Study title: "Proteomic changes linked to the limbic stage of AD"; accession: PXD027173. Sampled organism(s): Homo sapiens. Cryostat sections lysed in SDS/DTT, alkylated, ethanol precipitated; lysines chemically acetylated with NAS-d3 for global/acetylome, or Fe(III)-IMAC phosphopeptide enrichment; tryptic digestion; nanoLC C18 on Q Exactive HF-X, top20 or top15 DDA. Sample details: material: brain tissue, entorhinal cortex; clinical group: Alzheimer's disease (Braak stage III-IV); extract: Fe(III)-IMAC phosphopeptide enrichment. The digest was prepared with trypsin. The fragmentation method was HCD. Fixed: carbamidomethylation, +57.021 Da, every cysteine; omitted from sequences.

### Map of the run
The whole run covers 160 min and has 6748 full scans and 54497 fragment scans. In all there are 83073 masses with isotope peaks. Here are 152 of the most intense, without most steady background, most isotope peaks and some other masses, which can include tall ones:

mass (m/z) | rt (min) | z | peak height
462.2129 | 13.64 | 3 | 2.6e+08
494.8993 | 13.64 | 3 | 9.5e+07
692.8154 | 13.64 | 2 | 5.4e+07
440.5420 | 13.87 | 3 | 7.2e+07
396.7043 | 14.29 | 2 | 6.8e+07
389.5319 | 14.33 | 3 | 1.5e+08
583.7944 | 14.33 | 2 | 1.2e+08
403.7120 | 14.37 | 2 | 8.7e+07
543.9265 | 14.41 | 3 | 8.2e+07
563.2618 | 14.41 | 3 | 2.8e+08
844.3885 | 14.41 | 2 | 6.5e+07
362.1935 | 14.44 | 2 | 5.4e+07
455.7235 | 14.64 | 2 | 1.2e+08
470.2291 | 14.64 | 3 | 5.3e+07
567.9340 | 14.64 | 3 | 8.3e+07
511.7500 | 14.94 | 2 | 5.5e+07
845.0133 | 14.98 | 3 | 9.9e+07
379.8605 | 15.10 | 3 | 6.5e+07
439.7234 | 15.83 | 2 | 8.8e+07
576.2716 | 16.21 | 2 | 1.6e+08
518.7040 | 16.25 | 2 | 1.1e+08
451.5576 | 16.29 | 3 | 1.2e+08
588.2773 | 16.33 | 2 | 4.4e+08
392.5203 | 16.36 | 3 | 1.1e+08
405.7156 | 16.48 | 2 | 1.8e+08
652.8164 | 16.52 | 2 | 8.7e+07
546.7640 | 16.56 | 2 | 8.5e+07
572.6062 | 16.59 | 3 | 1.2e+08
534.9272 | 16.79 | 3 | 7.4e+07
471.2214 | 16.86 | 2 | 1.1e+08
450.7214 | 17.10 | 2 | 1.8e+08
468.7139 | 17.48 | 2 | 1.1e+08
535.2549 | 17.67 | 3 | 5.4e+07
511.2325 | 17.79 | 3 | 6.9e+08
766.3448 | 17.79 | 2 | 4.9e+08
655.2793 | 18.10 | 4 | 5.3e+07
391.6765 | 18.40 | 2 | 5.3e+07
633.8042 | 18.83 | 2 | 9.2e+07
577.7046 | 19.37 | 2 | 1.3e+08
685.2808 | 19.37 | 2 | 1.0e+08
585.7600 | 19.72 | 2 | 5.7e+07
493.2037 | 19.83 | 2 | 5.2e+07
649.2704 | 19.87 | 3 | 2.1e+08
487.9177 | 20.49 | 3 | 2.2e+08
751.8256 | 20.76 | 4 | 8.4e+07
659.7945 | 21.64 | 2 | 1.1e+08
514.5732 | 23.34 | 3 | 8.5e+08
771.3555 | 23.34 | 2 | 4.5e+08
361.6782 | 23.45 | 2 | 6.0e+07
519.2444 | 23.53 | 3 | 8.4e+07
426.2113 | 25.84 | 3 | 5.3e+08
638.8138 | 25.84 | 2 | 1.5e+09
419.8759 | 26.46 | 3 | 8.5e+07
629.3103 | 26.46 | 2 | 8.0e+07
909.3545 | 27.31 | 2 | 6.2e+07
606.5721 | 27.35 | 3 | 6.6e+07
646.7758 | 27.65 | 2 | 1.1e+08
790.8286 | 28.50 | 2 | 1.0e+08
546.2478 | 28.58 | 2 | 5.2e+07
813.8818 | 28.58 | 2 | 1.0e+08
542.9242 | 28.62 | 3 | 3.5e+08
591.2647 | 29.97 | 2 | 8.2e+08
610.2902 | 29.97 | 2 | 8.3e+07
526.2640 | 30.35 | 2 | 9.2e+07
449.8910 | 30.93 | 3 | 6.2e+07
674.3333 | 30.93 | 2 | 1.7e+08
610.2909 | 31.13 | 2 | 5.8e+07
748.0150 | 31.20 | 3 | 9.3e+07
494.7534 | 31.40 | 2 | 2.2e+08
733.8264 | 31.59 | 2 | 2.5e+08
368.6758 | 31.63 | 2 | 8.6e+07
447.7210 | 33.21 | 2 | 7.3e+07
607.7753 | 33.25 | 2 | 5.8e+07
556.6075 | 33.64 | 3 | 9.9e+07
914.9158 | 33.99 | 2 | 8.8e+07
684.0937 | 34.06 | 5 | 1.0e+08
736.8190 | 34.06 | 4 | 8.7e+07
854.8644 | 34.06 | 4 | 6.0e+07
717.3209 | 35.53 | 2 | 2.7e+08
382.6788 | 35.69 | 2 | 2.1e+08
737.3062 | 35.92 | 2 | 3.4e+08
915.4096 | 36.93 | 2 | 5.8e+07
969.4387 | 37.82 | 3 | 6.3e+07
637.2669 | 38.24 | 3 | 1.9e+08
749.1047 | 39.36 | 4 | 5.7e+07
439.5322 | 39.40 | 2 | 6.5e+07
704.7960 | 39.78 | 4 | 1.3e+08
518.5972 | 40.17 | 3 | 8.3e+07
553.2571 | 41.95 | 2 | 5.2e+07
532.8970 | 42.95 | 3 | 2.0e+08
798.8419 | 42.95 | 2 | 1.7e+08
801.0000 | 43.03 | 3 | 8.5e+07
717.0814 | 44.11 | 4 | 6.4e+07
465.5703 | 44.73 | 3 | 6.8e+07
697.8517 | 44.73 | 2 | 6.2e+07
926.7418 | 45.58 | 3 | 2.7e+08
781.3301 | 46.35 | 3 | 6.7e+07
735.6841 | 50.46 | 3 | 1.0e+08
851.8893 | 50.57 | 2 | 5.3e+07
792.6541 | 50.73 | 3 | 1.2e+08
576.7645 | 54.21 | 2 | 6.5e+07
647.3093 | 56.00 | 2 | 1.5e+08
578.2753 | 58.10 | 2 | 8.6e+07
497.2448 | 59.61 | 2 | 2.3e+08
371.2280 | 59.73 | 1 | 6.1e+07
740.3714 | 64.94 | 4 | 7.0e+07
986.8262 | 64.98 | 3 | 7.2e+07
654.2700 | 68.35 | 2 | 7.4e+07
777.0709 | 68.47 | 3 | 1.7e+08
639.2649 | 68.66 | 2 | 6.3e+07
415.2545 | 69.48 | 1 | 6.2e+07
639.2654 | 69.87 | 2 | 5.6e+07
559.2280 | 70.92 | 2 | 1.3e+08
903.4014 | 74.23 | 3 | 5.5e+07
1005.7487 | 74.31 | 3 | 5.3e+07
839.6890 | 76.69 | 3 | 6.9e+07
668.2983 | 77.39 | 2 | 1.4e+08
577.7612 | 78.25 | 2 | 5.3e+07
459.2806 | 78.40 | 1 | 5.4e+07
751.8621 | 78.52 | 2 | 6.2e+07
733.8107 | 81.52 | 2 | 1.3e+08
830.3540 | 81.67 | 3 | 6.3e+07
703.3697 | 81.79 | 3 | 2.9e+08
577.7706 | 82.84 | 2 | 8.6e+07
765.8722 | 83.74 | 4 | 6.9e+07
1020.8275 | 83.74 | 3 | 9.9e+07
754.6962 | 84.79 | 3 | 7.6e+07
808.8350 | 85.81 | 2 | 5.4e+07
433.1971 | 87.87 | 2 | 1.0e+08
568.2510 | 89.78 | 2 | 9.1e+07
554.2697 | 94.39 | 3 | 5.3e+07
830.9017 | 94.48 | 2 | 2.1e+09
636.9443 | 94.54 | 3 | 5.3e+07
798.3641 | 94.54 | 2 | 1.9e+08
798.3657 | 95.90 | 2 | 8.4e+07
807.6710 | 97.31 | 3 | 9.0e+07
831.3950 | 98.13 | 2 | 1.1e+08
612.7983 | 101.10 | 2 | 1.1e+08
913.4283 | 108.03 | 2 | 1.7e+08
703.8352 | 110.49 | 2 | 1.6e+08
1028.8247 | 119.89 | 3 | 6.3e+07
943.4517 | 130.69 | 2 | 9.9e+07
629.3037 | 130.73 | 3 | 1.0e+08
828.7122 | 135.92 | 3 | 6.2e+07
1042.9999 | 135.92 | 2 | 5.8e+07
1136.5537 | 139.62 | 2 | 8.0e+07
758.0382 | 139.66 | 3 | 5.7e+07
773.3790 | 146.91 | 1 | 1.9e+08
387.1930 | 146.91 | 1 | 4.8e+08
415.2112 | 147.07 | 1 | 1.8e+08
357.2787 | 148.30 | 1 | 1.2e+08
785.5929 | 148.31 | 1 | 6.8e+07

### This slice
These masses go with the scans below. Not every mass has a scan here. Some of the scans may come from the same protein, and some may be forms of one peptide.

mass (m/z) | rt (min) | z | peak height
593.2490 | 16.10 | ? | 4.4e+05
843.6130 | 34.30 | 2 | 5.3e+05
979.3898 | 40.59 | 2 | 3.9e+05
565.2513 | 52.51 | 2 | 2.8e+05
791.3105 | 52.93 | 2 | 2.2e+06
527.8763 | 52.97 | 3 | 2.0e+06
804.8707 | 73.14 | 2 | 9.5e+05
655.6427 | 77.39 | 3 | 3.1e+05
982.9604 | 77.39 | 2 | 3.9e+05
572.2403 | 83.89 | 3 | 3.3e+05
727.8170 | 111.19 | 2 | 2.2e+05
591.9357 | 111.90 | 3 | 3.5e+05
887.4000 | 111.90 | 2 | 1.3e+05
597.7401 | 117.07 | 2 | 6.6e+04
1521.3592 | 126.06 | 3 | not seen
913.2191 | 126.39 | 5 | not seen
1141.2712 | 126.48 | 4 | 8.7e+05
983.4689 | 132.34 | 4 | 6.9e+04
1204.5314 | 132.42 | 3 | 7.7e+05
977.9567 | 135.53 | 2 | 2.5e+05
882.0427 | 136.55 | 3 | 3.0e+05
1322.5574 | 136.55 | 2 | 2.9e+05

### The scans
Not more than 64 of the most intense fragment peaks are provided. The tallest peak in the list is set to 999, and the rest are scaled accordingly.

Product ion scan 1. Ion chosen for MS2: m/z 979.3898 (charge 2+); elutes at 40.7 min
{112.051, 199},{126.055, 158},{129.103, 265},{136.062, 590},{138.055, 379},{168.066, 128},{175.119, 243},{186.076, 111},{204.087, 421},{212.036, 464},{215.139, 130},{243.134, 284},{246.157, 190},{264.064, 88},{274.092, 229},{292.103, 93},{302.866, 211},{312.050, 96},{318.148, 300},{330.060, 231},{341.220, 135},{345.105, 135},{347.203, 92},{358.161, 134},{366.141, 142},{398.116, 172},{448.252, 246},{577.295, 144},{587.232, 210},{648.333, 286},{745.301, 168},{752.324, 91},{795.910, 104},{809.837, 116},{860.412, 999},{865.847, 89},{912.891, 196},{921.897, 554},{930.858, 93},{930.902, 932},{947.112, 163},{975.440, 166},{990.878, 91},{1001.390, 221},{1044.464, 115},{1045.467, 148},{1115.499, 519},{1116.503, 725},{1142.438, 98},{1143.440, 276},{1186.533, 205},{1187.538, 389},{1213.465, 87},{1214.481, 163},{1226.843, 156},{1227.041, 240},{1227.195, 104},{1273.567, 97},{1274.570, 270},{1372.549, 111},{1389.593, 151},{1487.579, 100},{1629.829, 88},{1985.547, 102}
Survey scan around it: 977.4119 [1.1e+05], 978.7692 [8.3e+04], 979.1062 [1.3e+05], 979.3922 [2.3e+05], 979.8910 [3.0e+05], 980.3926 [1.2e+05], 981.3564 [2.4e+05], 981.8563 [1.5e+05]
Likeliest peptide: LEDNDSAAS[Phospho]DPDAETTAR (99%)
Marked peaks:
y1 175.119
a2 215.139
b2 243.134
y2 246.157
int DND 345.105
y3 347.203
b3 358.161
y4 448.252
y5 577.295
b5 587.232
y6 648.333
b7 745.301
y8 860.412
y9 975.440
y10-H3PO4 1044.464
y10-H3PO4 13C 1045.467
y11-H3PO4 1115.499
y10 1142.438
y12-H3PO4 1186.533
y11 1213.465
y13-H3PO4 1273.567

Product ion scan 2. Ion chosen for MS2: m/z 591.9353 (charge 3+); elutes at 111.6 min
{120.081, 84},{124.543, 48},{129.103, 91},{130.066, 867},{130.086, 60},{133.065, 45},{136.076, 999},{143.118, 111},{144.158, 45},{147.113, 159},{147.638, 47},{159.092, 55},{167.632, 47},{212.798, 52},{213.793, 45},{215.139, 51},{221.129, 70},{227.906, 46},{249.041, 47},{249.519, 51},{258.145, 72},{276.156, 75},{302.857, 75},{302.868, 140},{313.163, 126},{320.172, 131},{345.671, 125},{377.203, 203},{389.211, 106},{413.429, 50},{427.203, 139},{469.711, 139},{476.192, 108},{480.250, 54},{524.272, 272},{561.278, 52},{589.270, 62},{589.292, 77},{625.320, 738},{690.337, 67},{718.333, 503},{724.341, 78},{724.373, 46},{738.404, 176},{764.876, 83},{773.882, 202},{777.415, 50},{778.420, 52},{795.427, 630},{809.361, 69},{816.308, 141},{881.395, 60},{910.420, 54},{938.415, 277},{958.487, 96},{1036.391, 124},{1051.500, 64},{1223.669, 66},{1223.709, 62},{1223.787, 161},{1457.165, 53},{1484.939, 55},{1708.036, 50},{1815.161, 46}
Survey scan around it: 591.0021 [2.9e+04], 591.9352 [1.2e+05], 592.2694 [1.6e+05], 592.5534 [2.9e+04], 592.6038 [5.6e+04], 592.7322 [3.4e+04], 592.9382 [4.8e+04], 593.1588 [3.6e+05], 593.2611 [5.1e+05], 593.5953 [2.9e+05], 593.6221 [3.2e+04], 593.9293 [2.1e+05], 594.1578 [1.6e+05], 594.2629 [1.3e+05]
Likeliest peptide: YRWT[Phospho]EYGLTFTEK (99%)
Marked peaks:
F immonium 120.081
y1-H2O 129.103
y1-NH3 130.086
Y immonium 136.076
y1 147.113
W immonium 159.092
int LT 215.139
y2-H2O 258.145
y2 276.156
y5++ 313.163
b2 320.172
y3 377.203
y7-H2O++ 389.211
b7-H3PO4++ 469.711
y4 524.272
b4-H3PO4 589.292
y5 625.320
b5-H3PO4 718.333
y6 738.404
y7-H2O 777.415
y7 795.427
b5 816.308
b6-H3PO4 881.395
b7-H3PO4 938.415
y8 958.487
b7 1036.391
b8-H3PO4 1051.500

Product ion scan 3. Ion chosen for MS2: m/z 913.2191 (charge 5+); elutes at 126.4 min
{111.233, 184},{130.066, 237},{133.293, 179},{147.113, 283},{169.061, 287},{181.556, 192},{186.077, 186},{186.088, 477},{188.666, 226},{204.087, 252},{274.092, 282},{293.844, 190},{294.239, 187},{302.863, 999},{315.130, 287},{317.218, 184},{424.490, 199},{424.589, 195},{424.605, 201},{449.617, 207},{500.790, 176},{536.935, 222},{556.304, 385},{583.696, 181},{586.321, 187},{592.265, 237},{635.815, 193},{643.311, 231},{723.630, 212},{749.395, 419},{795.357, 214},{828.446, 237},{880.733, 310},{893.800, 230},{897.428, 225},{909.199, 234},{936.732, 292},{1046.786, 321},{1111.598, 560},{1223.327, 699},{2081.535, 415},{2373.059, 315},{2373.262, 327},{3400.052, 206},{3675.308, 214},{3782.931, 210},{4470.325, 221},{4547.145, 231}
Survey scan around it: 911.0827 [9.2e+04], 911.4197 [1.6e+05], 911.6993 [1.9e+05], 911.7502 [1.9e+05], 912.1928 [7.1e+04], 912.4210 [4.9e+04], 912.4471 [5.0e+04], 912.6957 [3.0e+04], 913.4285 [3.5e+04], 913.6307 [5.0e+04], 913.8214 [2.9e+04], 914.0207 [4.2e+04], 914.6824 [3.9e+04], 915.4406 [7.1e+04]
Likeliest peptide: GQEPNDTNQYLKPPSRPS[Phospho]PDSSESDWETLDPSVLEDPNLK (25%) / GQEPNDTNQY[Phospho]LKPPSRPSPDSSESDWETLDPSVLEDPNLK (5%) / GQEPNDTNQYLKPPS[Phospho]RPSPDSSESDWETLDPSVLEDPNLK (5%) / GQEPNDTNQYLKPPSRPSPDSS[Phospho]ESDWETLDPSVLEDPNLK (5%)
Localization is not certain.
Marked peaks, taking the likeliest candidate:
y1 147.113
b2-NH3 169.061
b2 186.088
b3 315.130
y10++ 556.304
y5 586.321
y7 828.446
y10 1111.598

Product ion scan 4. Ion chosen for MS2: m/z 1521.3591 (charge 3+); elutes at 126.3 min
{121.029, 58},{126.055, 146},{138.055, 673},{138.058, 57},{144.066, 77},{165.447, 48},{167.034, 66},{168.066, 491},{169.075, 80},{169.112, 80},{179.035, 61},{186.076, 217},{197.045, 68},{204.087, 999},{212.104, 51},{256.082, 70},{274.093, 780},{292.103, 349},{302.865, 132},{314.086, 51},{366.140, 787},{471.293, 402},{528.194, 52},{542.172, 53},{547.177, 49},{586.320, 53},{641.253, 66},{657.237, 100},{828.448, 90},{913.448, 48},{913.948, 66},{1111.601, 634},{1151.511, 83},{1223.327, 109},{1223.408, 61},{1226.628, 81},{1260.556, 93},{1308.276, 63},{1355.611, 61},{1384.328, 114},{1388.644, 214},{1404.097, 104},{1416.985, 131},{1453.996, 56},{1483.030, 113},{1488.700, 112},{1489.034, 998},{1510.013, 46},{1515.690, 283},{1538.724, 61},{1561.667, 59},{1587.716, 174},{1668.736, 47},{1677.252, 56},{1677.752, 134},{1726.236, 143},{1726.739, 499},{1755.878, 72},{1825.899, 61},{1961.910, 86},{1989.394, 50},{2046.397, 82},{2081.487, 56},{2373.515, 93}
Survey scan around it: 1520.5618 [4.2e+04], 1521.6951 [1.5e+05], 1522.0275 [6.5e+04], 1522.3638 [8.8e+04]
Likeliest peptide: GQEPNDTNQYLKPPSRPS[Phospho]PDSSESDWETLDPSVLEDPNLK (70%) / GQEPNDTNQYLKPPSRPSPDSS[Phospho]ESDWETLDPSVLEDPNLK (5%) / GQEPNDTNQYLKPPSRPSPDS[Phospho]SESDWETLDPSVLEDPNLK (5%)
Localization is not certain.
Marked peaks, taking the likeliest candidate:
y4 471.293
y5 586.320
b6 641.253
y7 828.448
b16++ 913.448
b16++ 13C 913.948
y10 1111.601
b20++ 1151.511
y11 1226.628
b11 1260.556
b12 1388.644
b25++ 1404.097
prec-H3PO4+++ 1488.700
prec-NH3+++ 1515.690
y28-H3PO4++ 1538.724
b27++ 1561.667
y28++ 1587.716
b29++ 1668.736
b30-H3PO4++ 1677.252
b30-H3PO4++ 13C 1677.752
b30++ 1726.236
b30++ 13C 1726.739
y15 1755.878
b16 1825.899
b36++ 2046.397

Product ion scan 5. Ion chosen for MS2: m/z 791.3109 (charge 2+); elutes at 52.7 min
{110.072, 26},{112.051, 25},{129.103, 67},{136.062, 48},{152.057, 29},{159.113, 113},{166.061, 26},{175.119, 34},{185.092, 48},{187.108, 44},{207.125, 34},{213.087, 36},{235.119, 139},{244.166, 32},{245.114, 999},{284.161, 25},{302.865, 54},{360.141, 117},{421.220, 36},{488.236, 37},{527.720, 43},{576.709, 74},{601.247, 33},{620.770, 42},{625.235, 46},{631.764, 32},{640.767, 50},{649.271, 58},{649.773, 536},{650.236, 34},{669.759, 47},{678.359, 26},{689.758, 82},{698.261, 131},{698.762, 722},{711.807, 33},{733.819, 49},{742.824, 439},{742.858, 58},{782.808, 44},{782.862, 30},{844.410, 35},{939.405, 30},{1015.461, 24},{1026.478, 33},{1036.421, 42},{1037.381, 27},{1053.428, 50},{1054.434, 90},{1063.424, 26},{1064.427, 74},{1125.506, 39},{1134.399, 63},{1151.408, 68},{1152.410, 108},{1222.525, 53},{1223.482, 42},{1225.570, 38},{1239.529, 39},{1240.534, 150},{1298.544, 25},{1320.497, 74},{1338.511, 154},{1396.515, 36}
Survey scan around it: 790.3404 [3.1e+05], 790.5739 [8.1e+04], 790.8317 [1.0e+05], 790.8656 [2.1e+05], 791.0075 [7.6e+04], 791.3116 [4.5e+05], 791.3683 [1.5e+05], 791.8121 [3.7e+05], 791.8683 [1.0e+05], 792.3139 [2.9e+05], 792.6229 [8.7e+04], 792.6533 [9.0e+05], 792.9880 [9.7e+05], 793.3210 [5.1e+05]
Likeliest peptide: SVPHFS[Phospho]DEDKDPE (99%)
Marked peaks:
H immonium 110.072
a2 159.113
b2 187.108
y2 245.114
b3 284.161
y3 360.141
b4 421.220
y4 488.236
y11-H3PO4++ 649.271
y11++ 698.261
y9-H3PO4 1063.424
b11-H3PO4 1239.529

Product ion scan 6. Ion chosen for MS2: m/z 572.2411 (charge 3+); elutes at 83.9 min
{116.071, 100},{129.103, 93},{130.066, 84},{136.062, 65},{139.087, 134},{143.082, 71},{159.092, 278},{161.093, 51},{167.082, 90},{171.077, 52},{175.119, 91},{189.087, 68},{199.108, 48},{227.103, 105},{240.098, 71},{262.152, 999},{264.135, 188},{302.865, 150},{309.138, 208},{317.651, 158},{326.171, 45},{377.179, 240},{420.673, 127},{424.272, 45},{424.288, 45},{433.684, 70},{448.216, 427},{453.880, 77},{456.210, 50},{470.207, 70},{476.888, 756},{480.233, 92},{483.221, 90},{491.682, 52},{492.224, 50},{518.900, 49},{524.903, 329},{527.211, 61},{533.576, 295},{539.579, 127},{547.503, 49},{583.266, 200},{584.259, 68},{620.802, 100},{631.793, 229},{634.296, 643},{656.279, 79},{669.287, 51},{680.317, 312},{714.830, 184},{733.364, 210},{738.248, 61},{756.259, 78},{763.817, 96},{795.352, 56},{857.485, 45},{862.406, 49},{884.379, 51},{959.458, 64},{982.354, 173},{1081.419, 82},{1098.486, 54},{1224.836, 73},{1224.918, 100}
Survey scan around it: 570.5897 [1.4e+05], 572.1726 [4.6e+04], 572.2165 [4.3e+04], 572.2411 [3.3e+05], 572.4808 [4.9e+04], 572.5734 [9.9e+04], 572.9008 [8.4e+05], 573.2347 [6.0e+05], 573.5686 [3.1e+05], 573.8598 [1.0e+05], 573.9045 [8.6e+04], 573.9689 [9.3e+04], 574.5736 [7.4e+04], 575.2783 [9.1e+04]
Likeliest peptide: RNPHEVQPS[Phospho]Y[Phospho]ATR (35%) / RNPHEVQPS[Phospho]YAT[Phospho]R (15%) / RNPHEVQPSY[Phospho]AT[Phospho]R (5%)
Localization is not certain.
Marked peaks, taking the likeliest candidate:
y1 175.119
b5-NH3++ 309.138
b5++ 317.651
y7++ 491.682
y8-H3PO4++ 492.224
prec-H3PO4+++ 539.579
b5 634.296
b6 733.364
y7-H3PO4 884.379
y7 982.354
y8 1081.419

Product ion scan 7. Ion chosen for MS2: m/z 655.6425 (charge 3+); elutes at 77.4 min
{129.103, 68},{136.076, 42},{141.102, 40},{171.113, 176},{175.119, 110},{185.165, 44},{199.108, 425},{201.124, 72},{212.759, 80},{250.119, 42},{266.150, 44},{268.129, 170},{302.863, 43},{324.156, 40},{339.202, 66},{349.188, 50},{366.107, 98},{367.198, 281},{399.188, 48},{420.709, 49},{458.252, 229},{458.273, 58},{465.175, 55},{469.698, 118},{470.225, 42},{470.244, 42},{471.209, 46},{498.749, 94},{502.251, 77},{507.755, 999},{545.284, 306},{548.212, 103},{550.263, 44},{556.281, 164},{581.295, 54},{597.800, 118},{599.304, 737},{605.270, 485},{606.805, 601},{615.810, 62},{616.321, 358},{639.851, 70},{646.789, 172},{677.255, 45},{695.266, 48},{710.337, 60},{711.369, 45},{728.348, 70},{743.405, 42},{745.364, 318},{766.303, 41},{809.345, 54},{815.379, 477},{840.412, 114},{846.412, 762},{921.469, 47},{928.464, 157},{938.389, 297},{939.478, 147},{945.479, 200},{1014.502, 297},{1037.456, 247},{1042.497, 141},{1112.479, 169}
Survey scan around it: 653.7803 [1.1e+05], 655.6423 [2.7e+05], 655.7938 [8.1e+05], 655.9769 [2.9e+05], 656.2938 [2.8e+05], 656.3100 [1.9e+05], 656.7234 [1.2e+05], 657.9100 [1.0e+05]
Likeliest peptide: SS[Phospho]PKSEIEVISEPPEEK (40%) / S[Phospho]SPKSEIEVISEPPEEK (25%) / SSPKS[Phospho]EIEVISEPPEEK (25%)
Localization is not certain.
Marked peaks, taking the likeliest candidate:
y1-H2O 129.103
int EPP 324.156
y7-H2O++ 399.188
b8-H3PO4++ 420.709
b8++ 469.698
b9-H3PO4++ 470.244
y4 502.251
y5-H2O 581.295
y5 599.304
y6-H2O 710.337
b7-H3PO4 711.369
y6 728.348
b7 809.345
y7 815.379
b8-H3PO4 840.412
y8 928.464
b8 938.389
b9-H3PO4 939.478
b9 1037.456

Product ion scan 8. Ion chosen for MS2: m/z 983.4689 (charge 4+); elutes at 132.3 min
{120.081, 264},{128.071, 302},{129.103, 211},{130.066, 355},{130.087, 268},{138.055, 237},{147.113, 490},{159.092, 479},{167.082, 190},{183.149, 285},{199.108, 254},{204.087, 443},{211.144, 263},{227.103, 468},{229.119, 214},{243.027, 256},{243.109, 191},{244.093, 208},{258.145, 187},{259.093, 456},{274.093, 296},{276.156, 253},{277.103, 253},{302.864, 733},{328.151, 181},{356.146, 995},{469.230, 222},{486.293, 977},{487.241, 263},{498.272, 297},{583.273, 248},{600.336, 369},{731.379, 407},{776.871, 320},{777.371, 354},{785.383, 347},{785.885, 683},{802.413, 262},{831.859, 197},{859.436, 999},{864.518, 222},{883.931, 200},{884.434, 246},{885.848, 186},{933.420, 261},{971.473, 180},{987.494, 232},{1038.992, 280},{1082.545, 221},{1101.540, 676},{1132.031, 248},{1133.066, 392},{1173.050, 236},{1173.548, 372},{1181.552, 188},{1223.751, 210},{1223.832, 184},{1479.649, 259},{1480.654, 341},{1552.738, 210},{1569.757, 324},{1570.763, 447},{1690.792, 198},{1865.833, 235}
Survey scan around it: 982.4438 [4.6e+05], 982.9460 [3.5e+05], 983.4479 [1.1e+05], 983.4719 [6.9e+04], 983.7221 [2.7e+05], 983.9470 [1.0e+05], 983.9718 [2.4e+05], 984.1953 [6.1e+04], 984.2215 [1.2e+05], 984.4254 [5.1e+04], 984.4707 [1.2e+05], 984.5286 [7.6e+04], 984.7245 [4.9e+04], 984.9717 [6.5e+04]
Likeliest peptide: SAGQENLETLKS[Phospho]PETQAPLWTPEEINQGAMNPLEK (60%) / SAGQENLET[Phospho]LKSPETQAPLWTPEEINQGAMNPLEK (15%) / S[Phospho]AGQENLETLKSPETQAPLWTPEEINQGAMNPLEK (5%)
Localization is not certain.
Marked peaks, taking the likeliest candidate:
y1-H2O 129.103
y1-NH3 130.087
y1 147.113
W immonium 159.092
y2-H2O 258.145
y2 276.156
int PET 328.151
int PEE 356.146
int PEEI 469.230
y4 486.293
int PLWT 498.272
int PEEIN 583.273
y5 600.336
y6 731.379
y14-NH3++ 776.871
y14-NH3++ 13C 777.371
y14++ 785.383
y7 802.413
y8 859.436
b17-H3PO4++ 883.931
b17-H3PO4++ 13C 884.434
y9 987.494
y10 1101.540
b21-NH3++ 1173.050
b21-NH3++ 13C 1173.548
b21++ 1181.552
y14-NH3 1552.738
y14 1569.757
y14 13C 1570.763

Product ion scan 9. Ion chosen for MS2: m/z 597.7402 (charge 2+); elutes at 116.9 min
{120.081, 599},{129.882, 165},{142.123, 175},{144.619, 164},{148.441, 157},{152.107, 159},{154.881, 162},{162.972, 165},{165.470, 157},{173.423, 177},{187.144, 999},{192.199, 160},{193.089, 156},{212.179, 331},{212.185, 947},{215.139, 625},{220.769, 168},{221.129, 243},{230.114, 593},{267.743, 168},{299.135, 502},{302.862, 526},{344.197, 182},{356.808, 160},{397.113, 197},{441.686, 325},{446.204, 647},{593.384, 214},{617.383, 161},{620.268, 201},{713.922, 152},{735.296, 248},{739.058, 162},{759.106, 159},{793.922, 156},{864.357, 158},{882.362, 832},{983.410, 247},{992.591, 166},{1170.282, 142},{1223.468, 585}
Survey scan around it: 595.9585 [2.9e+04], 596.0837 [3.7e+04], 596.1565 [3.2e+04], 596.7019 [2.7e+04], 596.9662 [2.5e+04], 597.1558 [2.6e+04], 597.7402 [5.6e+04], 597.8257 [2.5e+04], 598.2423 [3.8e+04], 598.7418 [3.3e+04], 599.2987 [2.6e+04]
Likeliest peptide: LTFDSSFS[Phospho]PN (98%)
Marked peaks:
F immonium 120.081
a2 187.144
b2 215.139
y2 230.114
y3-H3PO4 299.135
b3-H2O 344.197
y3 397.113
y4-H3PO4 446.204
y6-H3PO4 620.268
y7-H3PO4 735.296
y8-H3PO4 882.362
y9-H3PO4 983.410

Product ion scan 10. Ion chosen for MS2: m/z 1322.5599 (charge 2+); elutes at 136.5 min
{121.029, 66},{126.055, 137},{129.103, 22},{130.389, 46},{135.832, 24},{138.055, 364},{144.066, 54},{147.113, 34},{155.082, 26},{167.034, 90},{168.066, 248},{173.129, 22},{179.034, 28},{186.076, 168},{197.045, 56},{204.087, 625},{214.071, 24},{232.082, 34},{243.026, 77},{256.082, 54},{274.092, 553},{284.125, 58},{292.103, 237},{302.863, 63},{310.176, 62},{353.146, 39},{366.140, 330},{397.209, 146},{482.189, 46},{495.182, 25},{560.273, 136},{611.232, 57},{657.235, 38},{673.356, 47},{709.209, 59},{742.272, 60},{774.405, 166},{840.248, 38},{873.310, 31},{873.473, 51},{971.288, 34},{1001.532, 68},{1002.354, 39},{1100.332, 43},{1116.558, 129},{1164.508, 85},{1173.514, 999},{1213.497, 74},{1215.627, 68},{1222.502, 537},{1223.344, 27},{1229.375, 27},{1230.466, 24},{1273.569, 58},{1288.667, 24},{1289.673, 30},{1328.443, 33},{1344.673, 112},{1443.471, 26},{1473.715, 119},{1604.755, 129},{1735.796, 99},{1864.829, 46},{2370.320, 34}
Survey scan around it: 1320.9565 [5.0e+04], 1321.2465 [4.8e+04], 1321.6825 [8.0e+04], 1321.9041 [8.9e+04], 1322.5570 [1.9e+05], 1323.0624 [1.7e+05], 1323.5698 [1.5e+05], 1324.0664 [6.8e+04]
Likeliest peptide: SLPGES[Phospho]EEMMEEVDQVTLYSYK (99%)
Marked peaks:
y1-H2O 129.103
y1 147.113
int PG 155.082
a2 173.129
int PGE 284.125
y2 310.176
y3 397.209
y4 560.273
y5 673.356
int PGES[Phospho]EE 709.209
y6 774.405
y7 873.473
y8 1001.532
y9 1116.558
y20-H3PO4++ 1173.514
y20-H2O++ 1213.497
y10 1215.627
y20++ 1222.502
prec-H3PO4++ 1273.569
y11 1344.673
y12 1473.715
y13 1604.755
y14 1735.796
y15 1864.829

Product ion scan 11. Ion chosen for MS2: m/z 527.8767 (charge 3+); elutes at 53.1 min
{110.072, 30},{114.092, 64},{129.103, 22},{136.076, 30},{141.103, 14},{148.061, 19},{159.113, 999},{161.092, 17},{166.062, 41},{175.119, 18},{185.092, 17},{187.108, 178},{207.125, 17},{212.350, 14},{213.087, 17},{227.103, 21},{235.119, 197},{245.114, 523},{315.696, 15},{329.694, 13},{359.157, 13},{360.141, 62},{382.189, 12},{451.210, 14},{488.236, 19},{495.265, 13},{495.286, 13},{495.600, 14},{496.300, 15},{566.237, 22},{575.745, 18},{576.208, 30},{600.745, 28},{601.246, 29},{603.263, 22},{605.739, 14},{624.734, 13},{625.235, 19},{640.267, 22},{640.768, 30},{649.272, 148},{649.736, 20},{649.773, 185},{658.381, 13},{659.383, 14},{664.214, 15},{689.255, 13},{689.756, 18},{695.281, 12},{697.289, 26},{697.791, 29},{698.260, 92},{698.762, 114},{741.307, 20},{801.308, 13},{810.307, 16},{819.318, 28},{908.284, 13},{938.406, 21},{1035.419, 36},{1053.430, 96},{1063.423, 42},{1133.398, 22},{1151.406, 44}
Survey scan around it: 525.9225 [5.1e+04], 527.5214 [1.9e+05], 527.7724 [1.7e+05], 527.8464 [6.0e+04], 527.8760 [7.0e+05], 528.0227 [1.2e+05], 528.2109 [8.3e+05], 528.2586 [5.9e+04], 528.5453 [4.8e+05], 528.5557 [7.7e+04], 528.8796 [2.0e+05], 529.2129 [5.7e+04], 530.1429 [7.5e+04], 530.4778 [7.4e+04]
The same neutral mass as scan 5, in a different charge state and at about the same time. The peaks in common include scan 5's b2, y2, y3, y4 and y11++.
Likeliest peptide: SVPHFS[Phospho]DEDKDPE (99%)
Marked peaks:
H immonium 110.072
y1 148.061
a2 159.113
int DP-CO 185.092
b2 187.108
int PH-CO 207.125
int DP 213.087
y2-H2O 227.103
int PH 235.119
y2 245.114
int DKD 359.157
y3 360.141
int PHF 382.189
y4 488.236
y10-H3PO4++ 600.745
y10-H3PO4++ 13C 601.246
y5 603.263
y11-H3PO4++ 649.272
y10++ 649.736
y11-H3PO4++ 13C 649.773
int PHFS[Phospho]D 664.214
y11-H2O++ 689.255
y11-H2O++ 13C 689.756
y11++ 698.260
y11++ 13C 698.762
y9-H3PO4 1063.423

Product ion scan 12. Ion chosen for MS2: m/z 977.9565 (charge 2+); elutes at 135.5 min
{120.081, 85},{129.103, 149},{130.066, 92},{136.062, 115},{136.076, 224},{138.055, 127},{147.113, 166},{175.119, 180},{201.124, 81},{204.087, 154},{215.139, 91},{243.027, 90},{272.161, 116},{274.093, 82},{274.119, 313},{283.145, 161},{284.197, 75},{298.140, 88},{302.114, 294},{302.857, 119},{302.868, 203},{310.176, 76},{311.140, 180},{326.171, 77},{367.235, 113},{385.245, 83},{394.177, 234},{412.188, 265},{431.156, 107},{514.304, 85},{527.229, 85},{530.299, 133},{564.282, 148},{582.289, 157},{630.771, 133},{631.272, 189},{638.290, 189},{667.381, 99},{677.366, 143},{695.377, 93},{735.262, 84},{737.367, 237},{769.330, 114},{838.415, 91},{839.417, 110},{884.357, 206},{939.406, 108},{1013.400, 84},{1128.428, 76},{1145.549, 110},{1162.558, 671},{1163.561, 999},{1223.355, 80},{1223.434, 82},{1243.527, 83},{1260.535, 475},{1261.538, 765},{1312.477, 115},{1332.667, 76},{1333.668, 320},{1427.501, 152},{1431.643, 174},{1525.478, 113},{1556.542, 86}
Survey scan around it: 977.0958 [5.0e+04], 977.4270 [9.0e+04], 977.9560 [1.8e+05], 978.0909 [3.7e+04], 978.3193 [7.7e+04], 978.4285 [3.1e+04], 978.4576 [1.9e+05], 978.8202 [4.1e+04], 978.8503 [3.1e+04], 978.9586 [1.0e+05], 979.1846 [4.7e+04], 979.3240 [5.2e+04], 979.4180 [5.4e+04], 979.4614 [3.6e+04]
Likeliest peptide: YFTLGLPTGS[Phospho]TPLGCYK (60%) / YFTLGLPT[Phospho]GSTPLGCYK (30%) / YFTLGLPTGST[Phospho]PLGCYK (5%)
Localization is not certain.
Marked peaks, taking the likeliest candidate:
F immonium 120.081
y1-H2O 129.103
Y immonium 136.076
y1 147.113
int TLG 272.161
a2 283.145
int LGL 284.197
y2 310.176
b2 311.140
int TLGL 385.245
b3-H2O 394.177
b3 412.188
y4 527.229
b5-H2O 564.282
b5 582.289
y11++ 630.771
y11++ 13C 631.272
a6 667.381
b6-H2O 677.366
b6 695.377
y6 737.367
y7 838.415
y11-H3PO4 1162.558
y11 1260.535
y13-H3PO4 1332.667

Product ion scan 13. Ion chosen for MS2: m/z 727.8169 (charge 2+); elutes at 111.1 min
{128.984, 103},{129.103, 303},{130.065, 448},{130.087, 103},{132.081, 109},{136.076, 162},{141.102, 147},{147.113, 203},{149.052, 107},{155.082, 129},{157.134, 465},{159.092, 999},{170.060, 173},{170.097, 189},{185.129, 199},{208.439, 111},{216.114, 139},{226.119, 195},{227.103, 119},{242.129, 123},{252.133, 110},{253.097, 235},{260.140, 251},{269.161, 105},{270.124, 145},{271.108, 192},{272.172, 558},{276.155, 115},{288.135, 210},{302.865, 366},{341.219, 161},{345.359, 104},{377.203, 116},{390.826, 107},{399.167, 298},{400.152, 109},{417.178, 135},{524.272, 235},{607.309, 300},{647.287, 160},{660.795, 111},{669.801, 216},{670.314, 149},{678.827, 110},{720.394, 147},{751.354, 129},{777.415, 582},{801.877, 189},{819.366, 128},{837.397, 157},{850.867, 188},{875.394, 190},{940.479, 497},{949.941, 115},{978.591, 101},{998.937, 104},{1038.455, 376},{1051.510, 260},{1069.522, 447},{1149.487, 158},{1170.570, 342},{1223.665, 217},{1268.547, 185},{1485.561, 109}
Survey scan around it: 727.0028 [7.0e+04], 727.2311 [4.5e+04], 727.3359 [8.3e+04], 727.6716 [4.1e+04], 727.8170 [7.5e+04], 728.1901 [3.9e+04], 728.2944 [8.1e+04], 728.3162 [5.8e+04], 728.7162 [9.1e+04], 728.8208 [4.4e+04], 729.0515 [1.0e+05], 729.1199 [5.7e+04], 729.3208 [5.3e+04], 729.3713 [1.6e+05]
Relative to scan 2, the neutral mass is about 319.16 Da lighter. Recurring here: that scan's y1, y2, y3 and y4.
Likeliest peptide: WTEYGLT[Phospho]FTEK (99%)
Marked peaks:
y1-H2O 129.103
y1-NH3 130.087
Y immonium 136.076
y1 147.113
W immonium 159.092
a2 260.140
b2-H2O 270.124
y2 276.155
b2 288.135
y3 377.203
b3-H2O 399.167
b3 417.178
y4 524.272
y5-H3PO4 607.309
prec-H3PO4++ 678.827
y6-H3PO4 720.394
y7-H3PO4 777.415
y7 875.394
y8-H3PO4 940.479
y8 1038.455
y9-H3PO4 1069.522
y9-H2O 1149.487
y10-H3PO4 1170.570
y10 1268.547

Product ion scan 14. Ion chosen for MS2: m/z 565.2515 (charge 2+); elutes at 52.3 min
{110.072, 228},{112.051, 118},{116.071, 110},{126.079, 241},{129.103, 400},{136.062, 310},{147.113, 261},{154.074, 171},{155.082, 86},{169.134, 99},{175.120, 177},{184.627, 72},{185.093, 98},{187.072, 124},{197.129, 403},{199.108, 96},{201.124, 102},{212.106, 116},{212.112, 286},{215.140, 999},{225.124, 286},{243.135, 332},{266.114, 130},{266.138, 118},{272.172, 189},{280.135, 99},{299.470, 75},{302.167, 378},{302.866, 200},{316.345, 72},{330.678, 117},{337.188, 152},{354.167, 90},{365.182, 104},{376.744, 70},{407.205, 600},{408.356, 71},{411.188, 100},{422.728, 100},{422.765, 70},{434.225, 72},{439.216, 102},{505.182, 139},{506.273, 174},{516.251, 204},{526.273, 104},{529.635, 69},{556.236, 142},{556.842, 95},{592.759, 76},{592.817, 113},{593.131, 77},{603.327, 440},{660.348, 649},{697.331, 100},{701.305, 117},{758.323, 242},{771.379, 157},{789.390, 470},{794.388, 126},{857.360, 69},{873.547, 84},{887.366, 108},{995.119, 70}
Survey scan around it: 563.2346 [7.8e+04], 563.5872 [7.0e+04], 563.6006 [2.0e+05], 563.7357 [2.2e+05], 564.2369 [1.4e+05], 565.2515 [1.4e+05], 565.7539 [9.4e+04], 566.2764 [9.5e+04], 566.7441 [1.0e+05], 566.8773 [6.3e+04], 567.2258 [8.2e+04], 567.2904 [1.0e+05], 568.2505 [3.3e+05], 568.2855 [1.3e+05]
Likeliest peptide: ELEGPVYS[Phospho]R (99%)
Marked peaks:
int GP 155.082
int PV-CO 169.134
y1 175.120
int EG 187.072
int PV 197.129
a2 215.140
b2-H2O 225.124
b2 243.135
y5-H3PO4++ 302.167
y6-H3PO4++ 330.678
b3-H2O 354.167
y3-H3PO4 407.205
b4-H2O 411.188
y3 505.182
y4-H3PO4 506.273
y5-H3PO4 603.327
y6-H3PO4 660.348
y5 701.305
y6 758.323
y7-H3PO4 789.390
y7 887.366

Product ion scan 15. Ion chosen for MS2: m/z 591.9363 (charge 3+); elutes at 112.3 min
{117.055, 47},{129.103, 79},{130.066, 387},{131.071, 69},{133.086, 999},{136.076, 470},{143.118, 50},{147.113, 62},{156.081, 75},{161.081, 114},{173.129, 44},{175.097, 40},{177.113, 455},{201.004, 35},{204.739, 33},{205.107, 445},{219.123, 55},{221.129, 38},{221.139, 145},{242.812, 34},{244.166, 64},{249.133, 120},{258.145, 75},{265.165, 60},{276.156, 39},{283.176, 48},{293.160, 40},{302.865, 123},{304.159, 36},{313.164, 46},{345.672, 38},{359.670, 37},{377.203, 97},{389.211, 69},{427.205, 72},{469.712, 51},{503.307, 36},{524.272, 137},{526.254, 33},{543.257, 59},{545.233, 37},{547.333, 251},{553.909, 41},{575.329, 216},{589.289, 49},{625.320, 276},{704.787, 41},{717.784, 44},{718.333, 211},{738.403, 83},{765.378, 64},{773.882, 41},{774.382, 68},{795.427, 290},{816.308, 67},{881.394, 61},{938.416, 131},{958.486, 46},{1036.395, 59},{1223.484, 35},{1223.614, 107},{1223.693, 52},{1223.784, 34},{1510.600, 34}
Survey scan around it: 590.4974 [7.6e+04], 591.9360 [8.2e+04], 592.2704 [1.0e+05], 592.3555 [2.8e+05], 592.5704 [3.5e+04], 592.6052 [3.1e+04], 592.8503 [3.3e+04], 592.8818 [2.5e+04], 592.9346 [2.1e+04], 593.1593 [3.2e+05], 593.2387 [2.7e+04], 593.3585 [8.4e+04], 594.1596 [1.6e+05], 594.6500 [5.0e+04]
Same precursor as scan 2. Shared peaks include scan 2's y2, y3, y4, y5, y5++, y6, y7 and y8.
Likeliest peptide: YRWT[Phospho]EYGLTFTEK (99%)
Marked peaks:
y1-H2O 129.103
Y immonium 136.076
y1 147.113
y2-H2O 258.145
y2 276.156
y5-H2O++ 304.159
y5++ 313.164
b5-H3PO4++ 359.670
y3 377.203
y7-H2O++ 389.211
b7-H3PO4++ 469.712
y4 524.272
b8-H3PO4++ 526.254
b4-H3PO4 589.289
y5 625.320
b5-H3PO4 718.333
y6 738.403
y7 795.427
b5 816.308
b6-H3PO4 881.394
b7-H3PO4 938.416
y8 958.486
b7 1036.395

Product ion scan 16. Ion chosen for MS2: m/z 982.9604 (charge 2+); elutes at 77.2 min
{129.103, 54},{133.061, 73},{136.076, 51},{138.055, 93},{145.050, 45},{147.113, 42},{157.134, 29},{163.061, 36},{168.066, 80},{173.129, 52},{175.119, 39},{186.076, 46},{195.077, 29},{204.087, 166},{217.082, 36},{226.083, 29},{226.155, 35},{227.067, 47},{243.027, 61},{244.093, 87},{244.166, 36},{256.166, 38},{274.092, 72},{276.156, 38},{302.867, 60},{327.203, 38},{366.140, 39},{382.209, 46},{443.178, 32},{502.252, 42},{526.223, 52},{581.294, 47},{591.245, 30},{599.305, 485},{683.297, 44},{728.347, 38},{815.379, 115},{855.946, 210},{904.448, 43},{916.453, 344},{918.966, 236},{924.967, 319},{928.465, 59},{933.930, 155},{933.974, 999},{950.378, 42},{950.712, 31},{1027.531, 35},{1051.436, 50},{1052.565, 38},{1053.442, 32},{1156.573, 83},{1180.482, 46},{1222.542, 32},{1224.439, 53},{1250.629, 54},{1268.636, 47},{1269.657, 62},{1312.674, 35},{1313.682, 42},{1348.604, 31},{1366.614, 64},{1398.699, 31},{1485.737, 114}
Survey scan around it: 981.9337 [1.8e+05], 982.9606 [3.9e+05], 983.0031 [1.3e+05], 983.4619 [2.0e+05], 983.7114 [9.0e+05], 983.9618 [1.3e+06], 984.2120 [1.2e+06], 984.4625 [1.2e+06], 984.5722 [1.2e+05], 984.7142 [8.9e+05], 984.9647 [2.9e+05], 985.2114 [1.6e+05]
Likeliest peptide: S[Phospho]SPKSEIEVISEPPEEK (60%) / SS[Phospho]PKSEIEVISEPPEEK (35%)
Localization is not certain.
Marked peaks, taking the likeliest candidate:
y1-H2O 129.103
y1 147.113
int SE 217.082
int PK 226.155
y2 276.156
b4-H3PO4 382.209
y4 502.252
y5-H2O 581.294
y5 599.305
y6 728.347
y7 815.379
y15++ 855.946
y8 928.465
prec-H3PO4++ 933.974
y9 1027.531
b10-H3PO4 1052.565
y10 1156.573
b12-H3PO4 1268.636
y11 1269.657
b12-H2O 1348.604
b12 1366.614
y12 1398.699
y13 1485.737

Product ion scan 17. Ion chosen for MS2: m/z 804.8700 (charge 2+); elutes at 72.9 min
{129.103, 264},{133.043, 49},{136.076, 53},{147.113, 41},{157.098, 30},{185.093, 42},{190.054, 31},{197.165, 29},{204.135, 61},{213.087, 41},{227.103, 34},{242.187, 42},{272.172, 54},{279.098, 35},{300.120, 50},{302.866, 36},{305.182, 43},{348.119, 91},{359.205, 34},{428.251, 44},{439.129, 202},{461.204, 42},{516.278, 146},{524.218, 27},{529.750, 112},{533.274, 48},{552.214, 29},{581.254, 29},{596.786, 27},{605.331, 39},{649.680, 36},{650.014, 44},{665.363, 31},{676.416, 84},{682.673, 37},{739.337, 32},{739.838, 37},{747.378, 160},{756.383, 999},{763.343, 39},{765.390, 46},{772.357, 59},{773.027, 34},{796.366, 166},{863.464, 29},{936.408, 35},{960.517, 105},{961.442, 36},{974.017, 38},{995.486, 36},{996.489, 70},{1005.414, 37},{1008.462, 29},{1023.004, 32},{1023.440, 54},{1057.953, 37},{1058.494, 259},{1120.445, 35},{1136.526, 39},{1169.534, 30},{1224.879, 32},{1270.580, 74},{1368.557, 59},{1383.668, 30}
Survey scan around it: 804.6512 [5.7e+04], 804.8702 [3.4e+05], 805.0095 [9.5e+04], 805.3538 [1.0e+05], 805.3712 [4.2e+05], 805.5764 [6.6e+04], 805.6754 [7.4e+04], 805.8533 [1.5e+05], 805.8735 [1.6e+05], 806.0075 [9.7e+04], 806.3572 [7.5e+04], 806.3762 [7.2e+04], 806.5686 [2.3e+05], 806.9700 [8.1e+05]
Likeliest peptide: KLTFDSSFS[Phospho]PNTGK (65%) / KLTFDS[Phospho]SFSPNTGK (10%) / KLTFDSS[Phospho]FSPNTGK (10%)
Localization is not certain.
Marked peaks, taking the likeliest candidate:
y1-H2O 129.103
y1 147.113
y2 204.135
b2 242.187
y3 305.182
y5 516.278
b5 605.331
b9-H3PO4 995.486

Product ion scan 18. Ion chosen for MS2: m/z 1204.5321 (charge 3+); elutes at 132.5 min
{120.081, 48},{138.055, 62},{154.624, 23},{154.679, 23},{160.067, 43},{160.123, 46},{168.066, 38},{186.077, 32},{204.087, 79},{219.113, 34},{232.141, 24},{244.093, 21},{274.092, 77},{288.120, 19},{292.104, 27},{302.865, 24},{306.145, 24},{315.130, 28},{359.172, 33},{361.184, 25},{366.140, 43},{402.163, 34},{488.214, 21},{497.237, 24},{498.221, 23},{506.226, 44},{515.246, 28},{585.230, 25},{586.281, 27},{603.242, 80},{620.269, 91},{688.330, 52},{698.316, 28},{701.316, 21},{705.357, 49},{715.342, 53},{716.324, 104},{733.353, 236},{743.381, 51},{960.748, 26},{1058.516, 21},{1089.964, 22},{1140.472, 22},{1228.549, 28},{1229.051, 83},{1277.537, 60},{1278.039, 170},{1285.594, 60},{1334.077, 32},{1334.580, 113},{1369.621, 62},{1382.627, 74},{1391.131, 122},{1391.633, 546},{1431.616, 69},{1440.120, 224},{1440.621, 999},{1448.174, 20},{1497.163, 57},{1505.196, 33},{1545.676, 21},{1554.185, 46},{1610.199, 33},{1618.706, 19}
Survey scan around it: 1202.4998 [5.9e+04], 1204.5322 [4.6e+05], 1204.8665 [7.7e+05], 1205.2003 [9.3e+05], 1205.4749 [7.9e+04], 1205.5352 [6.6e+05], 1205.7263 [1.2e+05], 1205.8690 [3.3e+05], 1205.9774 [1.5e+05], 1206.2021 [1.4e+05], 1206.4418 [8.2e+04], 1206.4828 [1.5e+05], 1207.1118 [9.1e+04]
Likeliest peptide: FASAENIPDLPYDYSSSLESVADETS[Phospho]PEREGR (70%) / FASAENIPDLPYDYSSSLESVADET[Phospho]SPEREGR (5%)
Localization is not certain.
Marked peaks, taking the likeliest candidate:
F immonium 120.081
b2 219.113
y2 232.141
int SAE 288.120
b3 306.145
int AEN 315.130
b4-H2O 359.172
y3 361.184
int SAEN 402.163
b5-H2O 488.214
b5 506.226
b6-NH3 603.242
b6 620.269
int PDLPYD 701.316
a7 705.357
b7-H2O 715.342
b7-NH3 716.324
b7 733.353
y6 743.381
b10 1058.516
y19++ 1089.964
y9 1140.472
y11-H3PO4 1228.549
y22++ 1277.537
y22++ 13C 1278.039
y23++ 1334.077
y25-H3PO4++ 1391.131
y25-NH3++ 1431.616
y25++ 1440.120

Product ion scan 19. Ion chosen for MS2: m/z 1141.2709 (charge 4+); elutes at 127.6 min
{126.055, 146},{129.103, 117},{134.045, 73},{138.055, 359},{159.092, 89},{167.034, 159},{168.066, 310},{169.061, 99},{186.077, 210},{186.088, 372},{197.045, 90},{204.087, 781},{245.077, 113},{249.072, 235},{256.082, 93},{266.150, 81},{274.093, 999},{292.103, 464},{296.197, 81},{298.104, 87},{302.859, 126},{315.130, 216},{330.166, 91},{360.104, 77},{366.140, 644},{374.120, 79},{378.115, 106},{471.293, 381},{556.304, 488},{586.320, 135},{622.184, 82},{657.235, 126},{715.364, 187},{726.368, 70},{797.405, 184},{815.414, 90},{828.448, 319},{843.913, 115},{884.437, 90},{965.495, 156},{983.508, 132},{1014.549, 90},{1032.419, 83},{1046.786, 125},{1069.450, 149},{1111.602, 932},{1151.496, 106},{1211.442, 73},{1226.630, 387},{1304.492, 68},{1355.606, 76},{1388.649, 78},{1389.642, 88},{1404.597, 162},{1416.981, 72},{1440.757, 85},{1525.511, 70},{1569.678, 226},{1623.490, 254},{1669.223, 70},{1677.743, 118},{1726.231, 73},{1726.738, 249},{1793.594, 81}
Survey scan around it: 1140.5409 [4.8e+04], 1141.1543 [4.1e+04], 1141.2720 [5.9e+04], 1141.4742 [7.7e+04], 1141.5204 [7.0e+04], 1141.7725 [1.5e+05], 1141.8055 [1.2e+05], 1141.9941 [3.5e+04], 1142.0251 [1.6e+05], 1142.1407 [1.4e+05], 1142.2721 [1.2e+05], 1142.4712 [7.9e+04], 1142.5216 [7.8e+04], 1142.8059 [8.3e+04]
Likeliest peptide: GQEPNDTNQYLKPPSRPS[Phospho]PDSSESDWETLDPSVLEDPNLK (45%) / GQEPNDTNQYLKPPS[Phospho]RPSPDSSESDWETLDPSVLEDPNLK (10%) / GQEPNDTNQYLKPPSRPSPDS[Phospho]SESDWETLDPSVLEDPNLK (5%) / GQEPNDTNQYLKPPSRPSPDSS[Phospho]ESDWETLDPSVLEDPNLK (5%)
Localization is not certain.
Marked peaks, taking the likeliest candidate:
y1-H2O 129.103
W immonium 159.092
b2-NH3 169.061
b2 186.088
b3-NH3 298.104
b3 315.130
int TLD 330.166
y4 471.293
y10++ 556.304
y5 586.320
y6 715.364
y7 828.448
y9 1014.549
y10 1111.602
y11 1226.630
b12 1388.649
b12 13C 1389.642
y13 1440.757
b30++ 1726.231
b30++ 13C 1726.738

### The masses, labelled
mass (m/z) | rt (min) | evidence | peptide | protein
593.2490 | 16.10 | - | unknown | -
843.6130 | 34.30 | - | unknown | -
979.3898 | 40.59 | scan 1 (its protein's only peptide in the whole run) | LEDNDSAAS[Phospho]DPDAETTAR | CEP41 (rests on one peptide)
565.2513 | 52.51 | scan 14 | ELEGPVYS[Phospho]R | SRGAP2
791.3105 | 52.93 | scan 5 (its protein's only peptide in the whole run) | SVPHFS[Phospho]DEDKDPE | SCG5 (rests on one peptide)
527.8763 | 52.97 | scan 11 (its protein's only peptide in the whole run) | SVPHFS[Phospho]DEDKDPE | SCG5 (rests on one peptide)
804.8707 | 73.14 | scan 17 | KLTFDSSFS[Phospho]PNTGK (site uncertain) | VDAC1
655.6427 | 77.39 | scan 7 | SS[Phospho]PKSEIEVISEPPEEK (site uncertain) | SRGAP2
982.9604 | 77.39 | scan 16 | S[Phospho]SPKSEIEVISEPPEEK (site uncertain) | SRGAP2
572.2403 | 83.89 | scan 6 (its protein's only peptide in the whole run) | RNPHEVQPS[Phospho]Y[Phospho]ATR (only a guess) | EGLN3, if the peptide is right (rests on one peptide)
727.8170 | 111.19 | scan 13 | WTEYGLT[Phospho]FTEK | VDAC1
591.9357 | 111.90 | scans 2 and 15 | YRWT[Phospho]EYGLTFTEK | VDAC1
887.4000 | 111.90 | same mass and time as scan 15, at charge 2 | YRWT[Phospho]EYGLTFTEK | VDAC1
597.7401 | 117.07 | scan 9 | LTFDSSFS[Phospho]PN | VDAC1
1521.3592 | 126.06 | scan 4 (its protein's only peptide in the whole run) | GQEPNDTNQYLKPPSRPS[Phospho]PDSSESDWETLDPSVLEDPNLK (site uncertain) | AVL9 (rests on one peptide)
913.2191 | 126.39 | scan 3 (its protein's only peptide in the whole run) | GQEPNDTNQYLKPPSRPS[Phospho]PDSSESDWETLDPSVLEDPNLK (only a guess) | AVL9, if the peptide is right (rests on one peptide)
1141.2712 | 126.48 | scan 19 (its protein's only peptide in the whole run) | GQEPNDTNQYLKPPSRPS[Phospho]PDSSESDWETLDPSVLEDPNLK (only a guess) | AVL9, if the peptide is right (rests on one peptide)
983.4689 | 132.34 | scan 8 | SAGQENLETLKS[Phospho]PETQAPLWTPEEINQGAMNPLEK (site uncertain) | NES
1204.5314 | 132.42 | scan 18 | FASAENIPDLPYDYSSSLESVADETS[Phospho]PEREGR (uncertain) | HLCS, if the peptide is right
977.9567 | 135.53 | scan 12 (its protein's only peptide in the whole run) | YFTLGLPTGS[Phospho]TPLGCYK (site uncertain) | GNPDA1 (or a close relative) (rests on one peptide)
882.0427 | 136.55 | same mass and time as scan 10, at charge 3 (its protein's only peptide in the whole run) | SLPGES[Phospho]EEMMEEVDQVTLYSYK | ITIH2 (rests on one peptide)
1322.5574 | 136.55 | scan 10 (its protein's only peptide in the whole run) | SLPGES[Phospho]EEMMEEVDQVTLYSYK | ITIH2 (rests on one peptide)

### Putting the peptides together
- Scans 2, 9, 13, 15 and 17: 4 peptides of Non-selective voltage-gated ion channel VDAC1 (VDAC1, P21796). These scans cover residues 62-74 and 96-109 of its 283 residues.
- Scans 7, 14 and 16: 2 peptides of SLIT-ROBO Rho GTPase-activating protein 2 (SRGAP2, O75044). These scans cover residues 684-692 and 795-811 of its 1071 residues.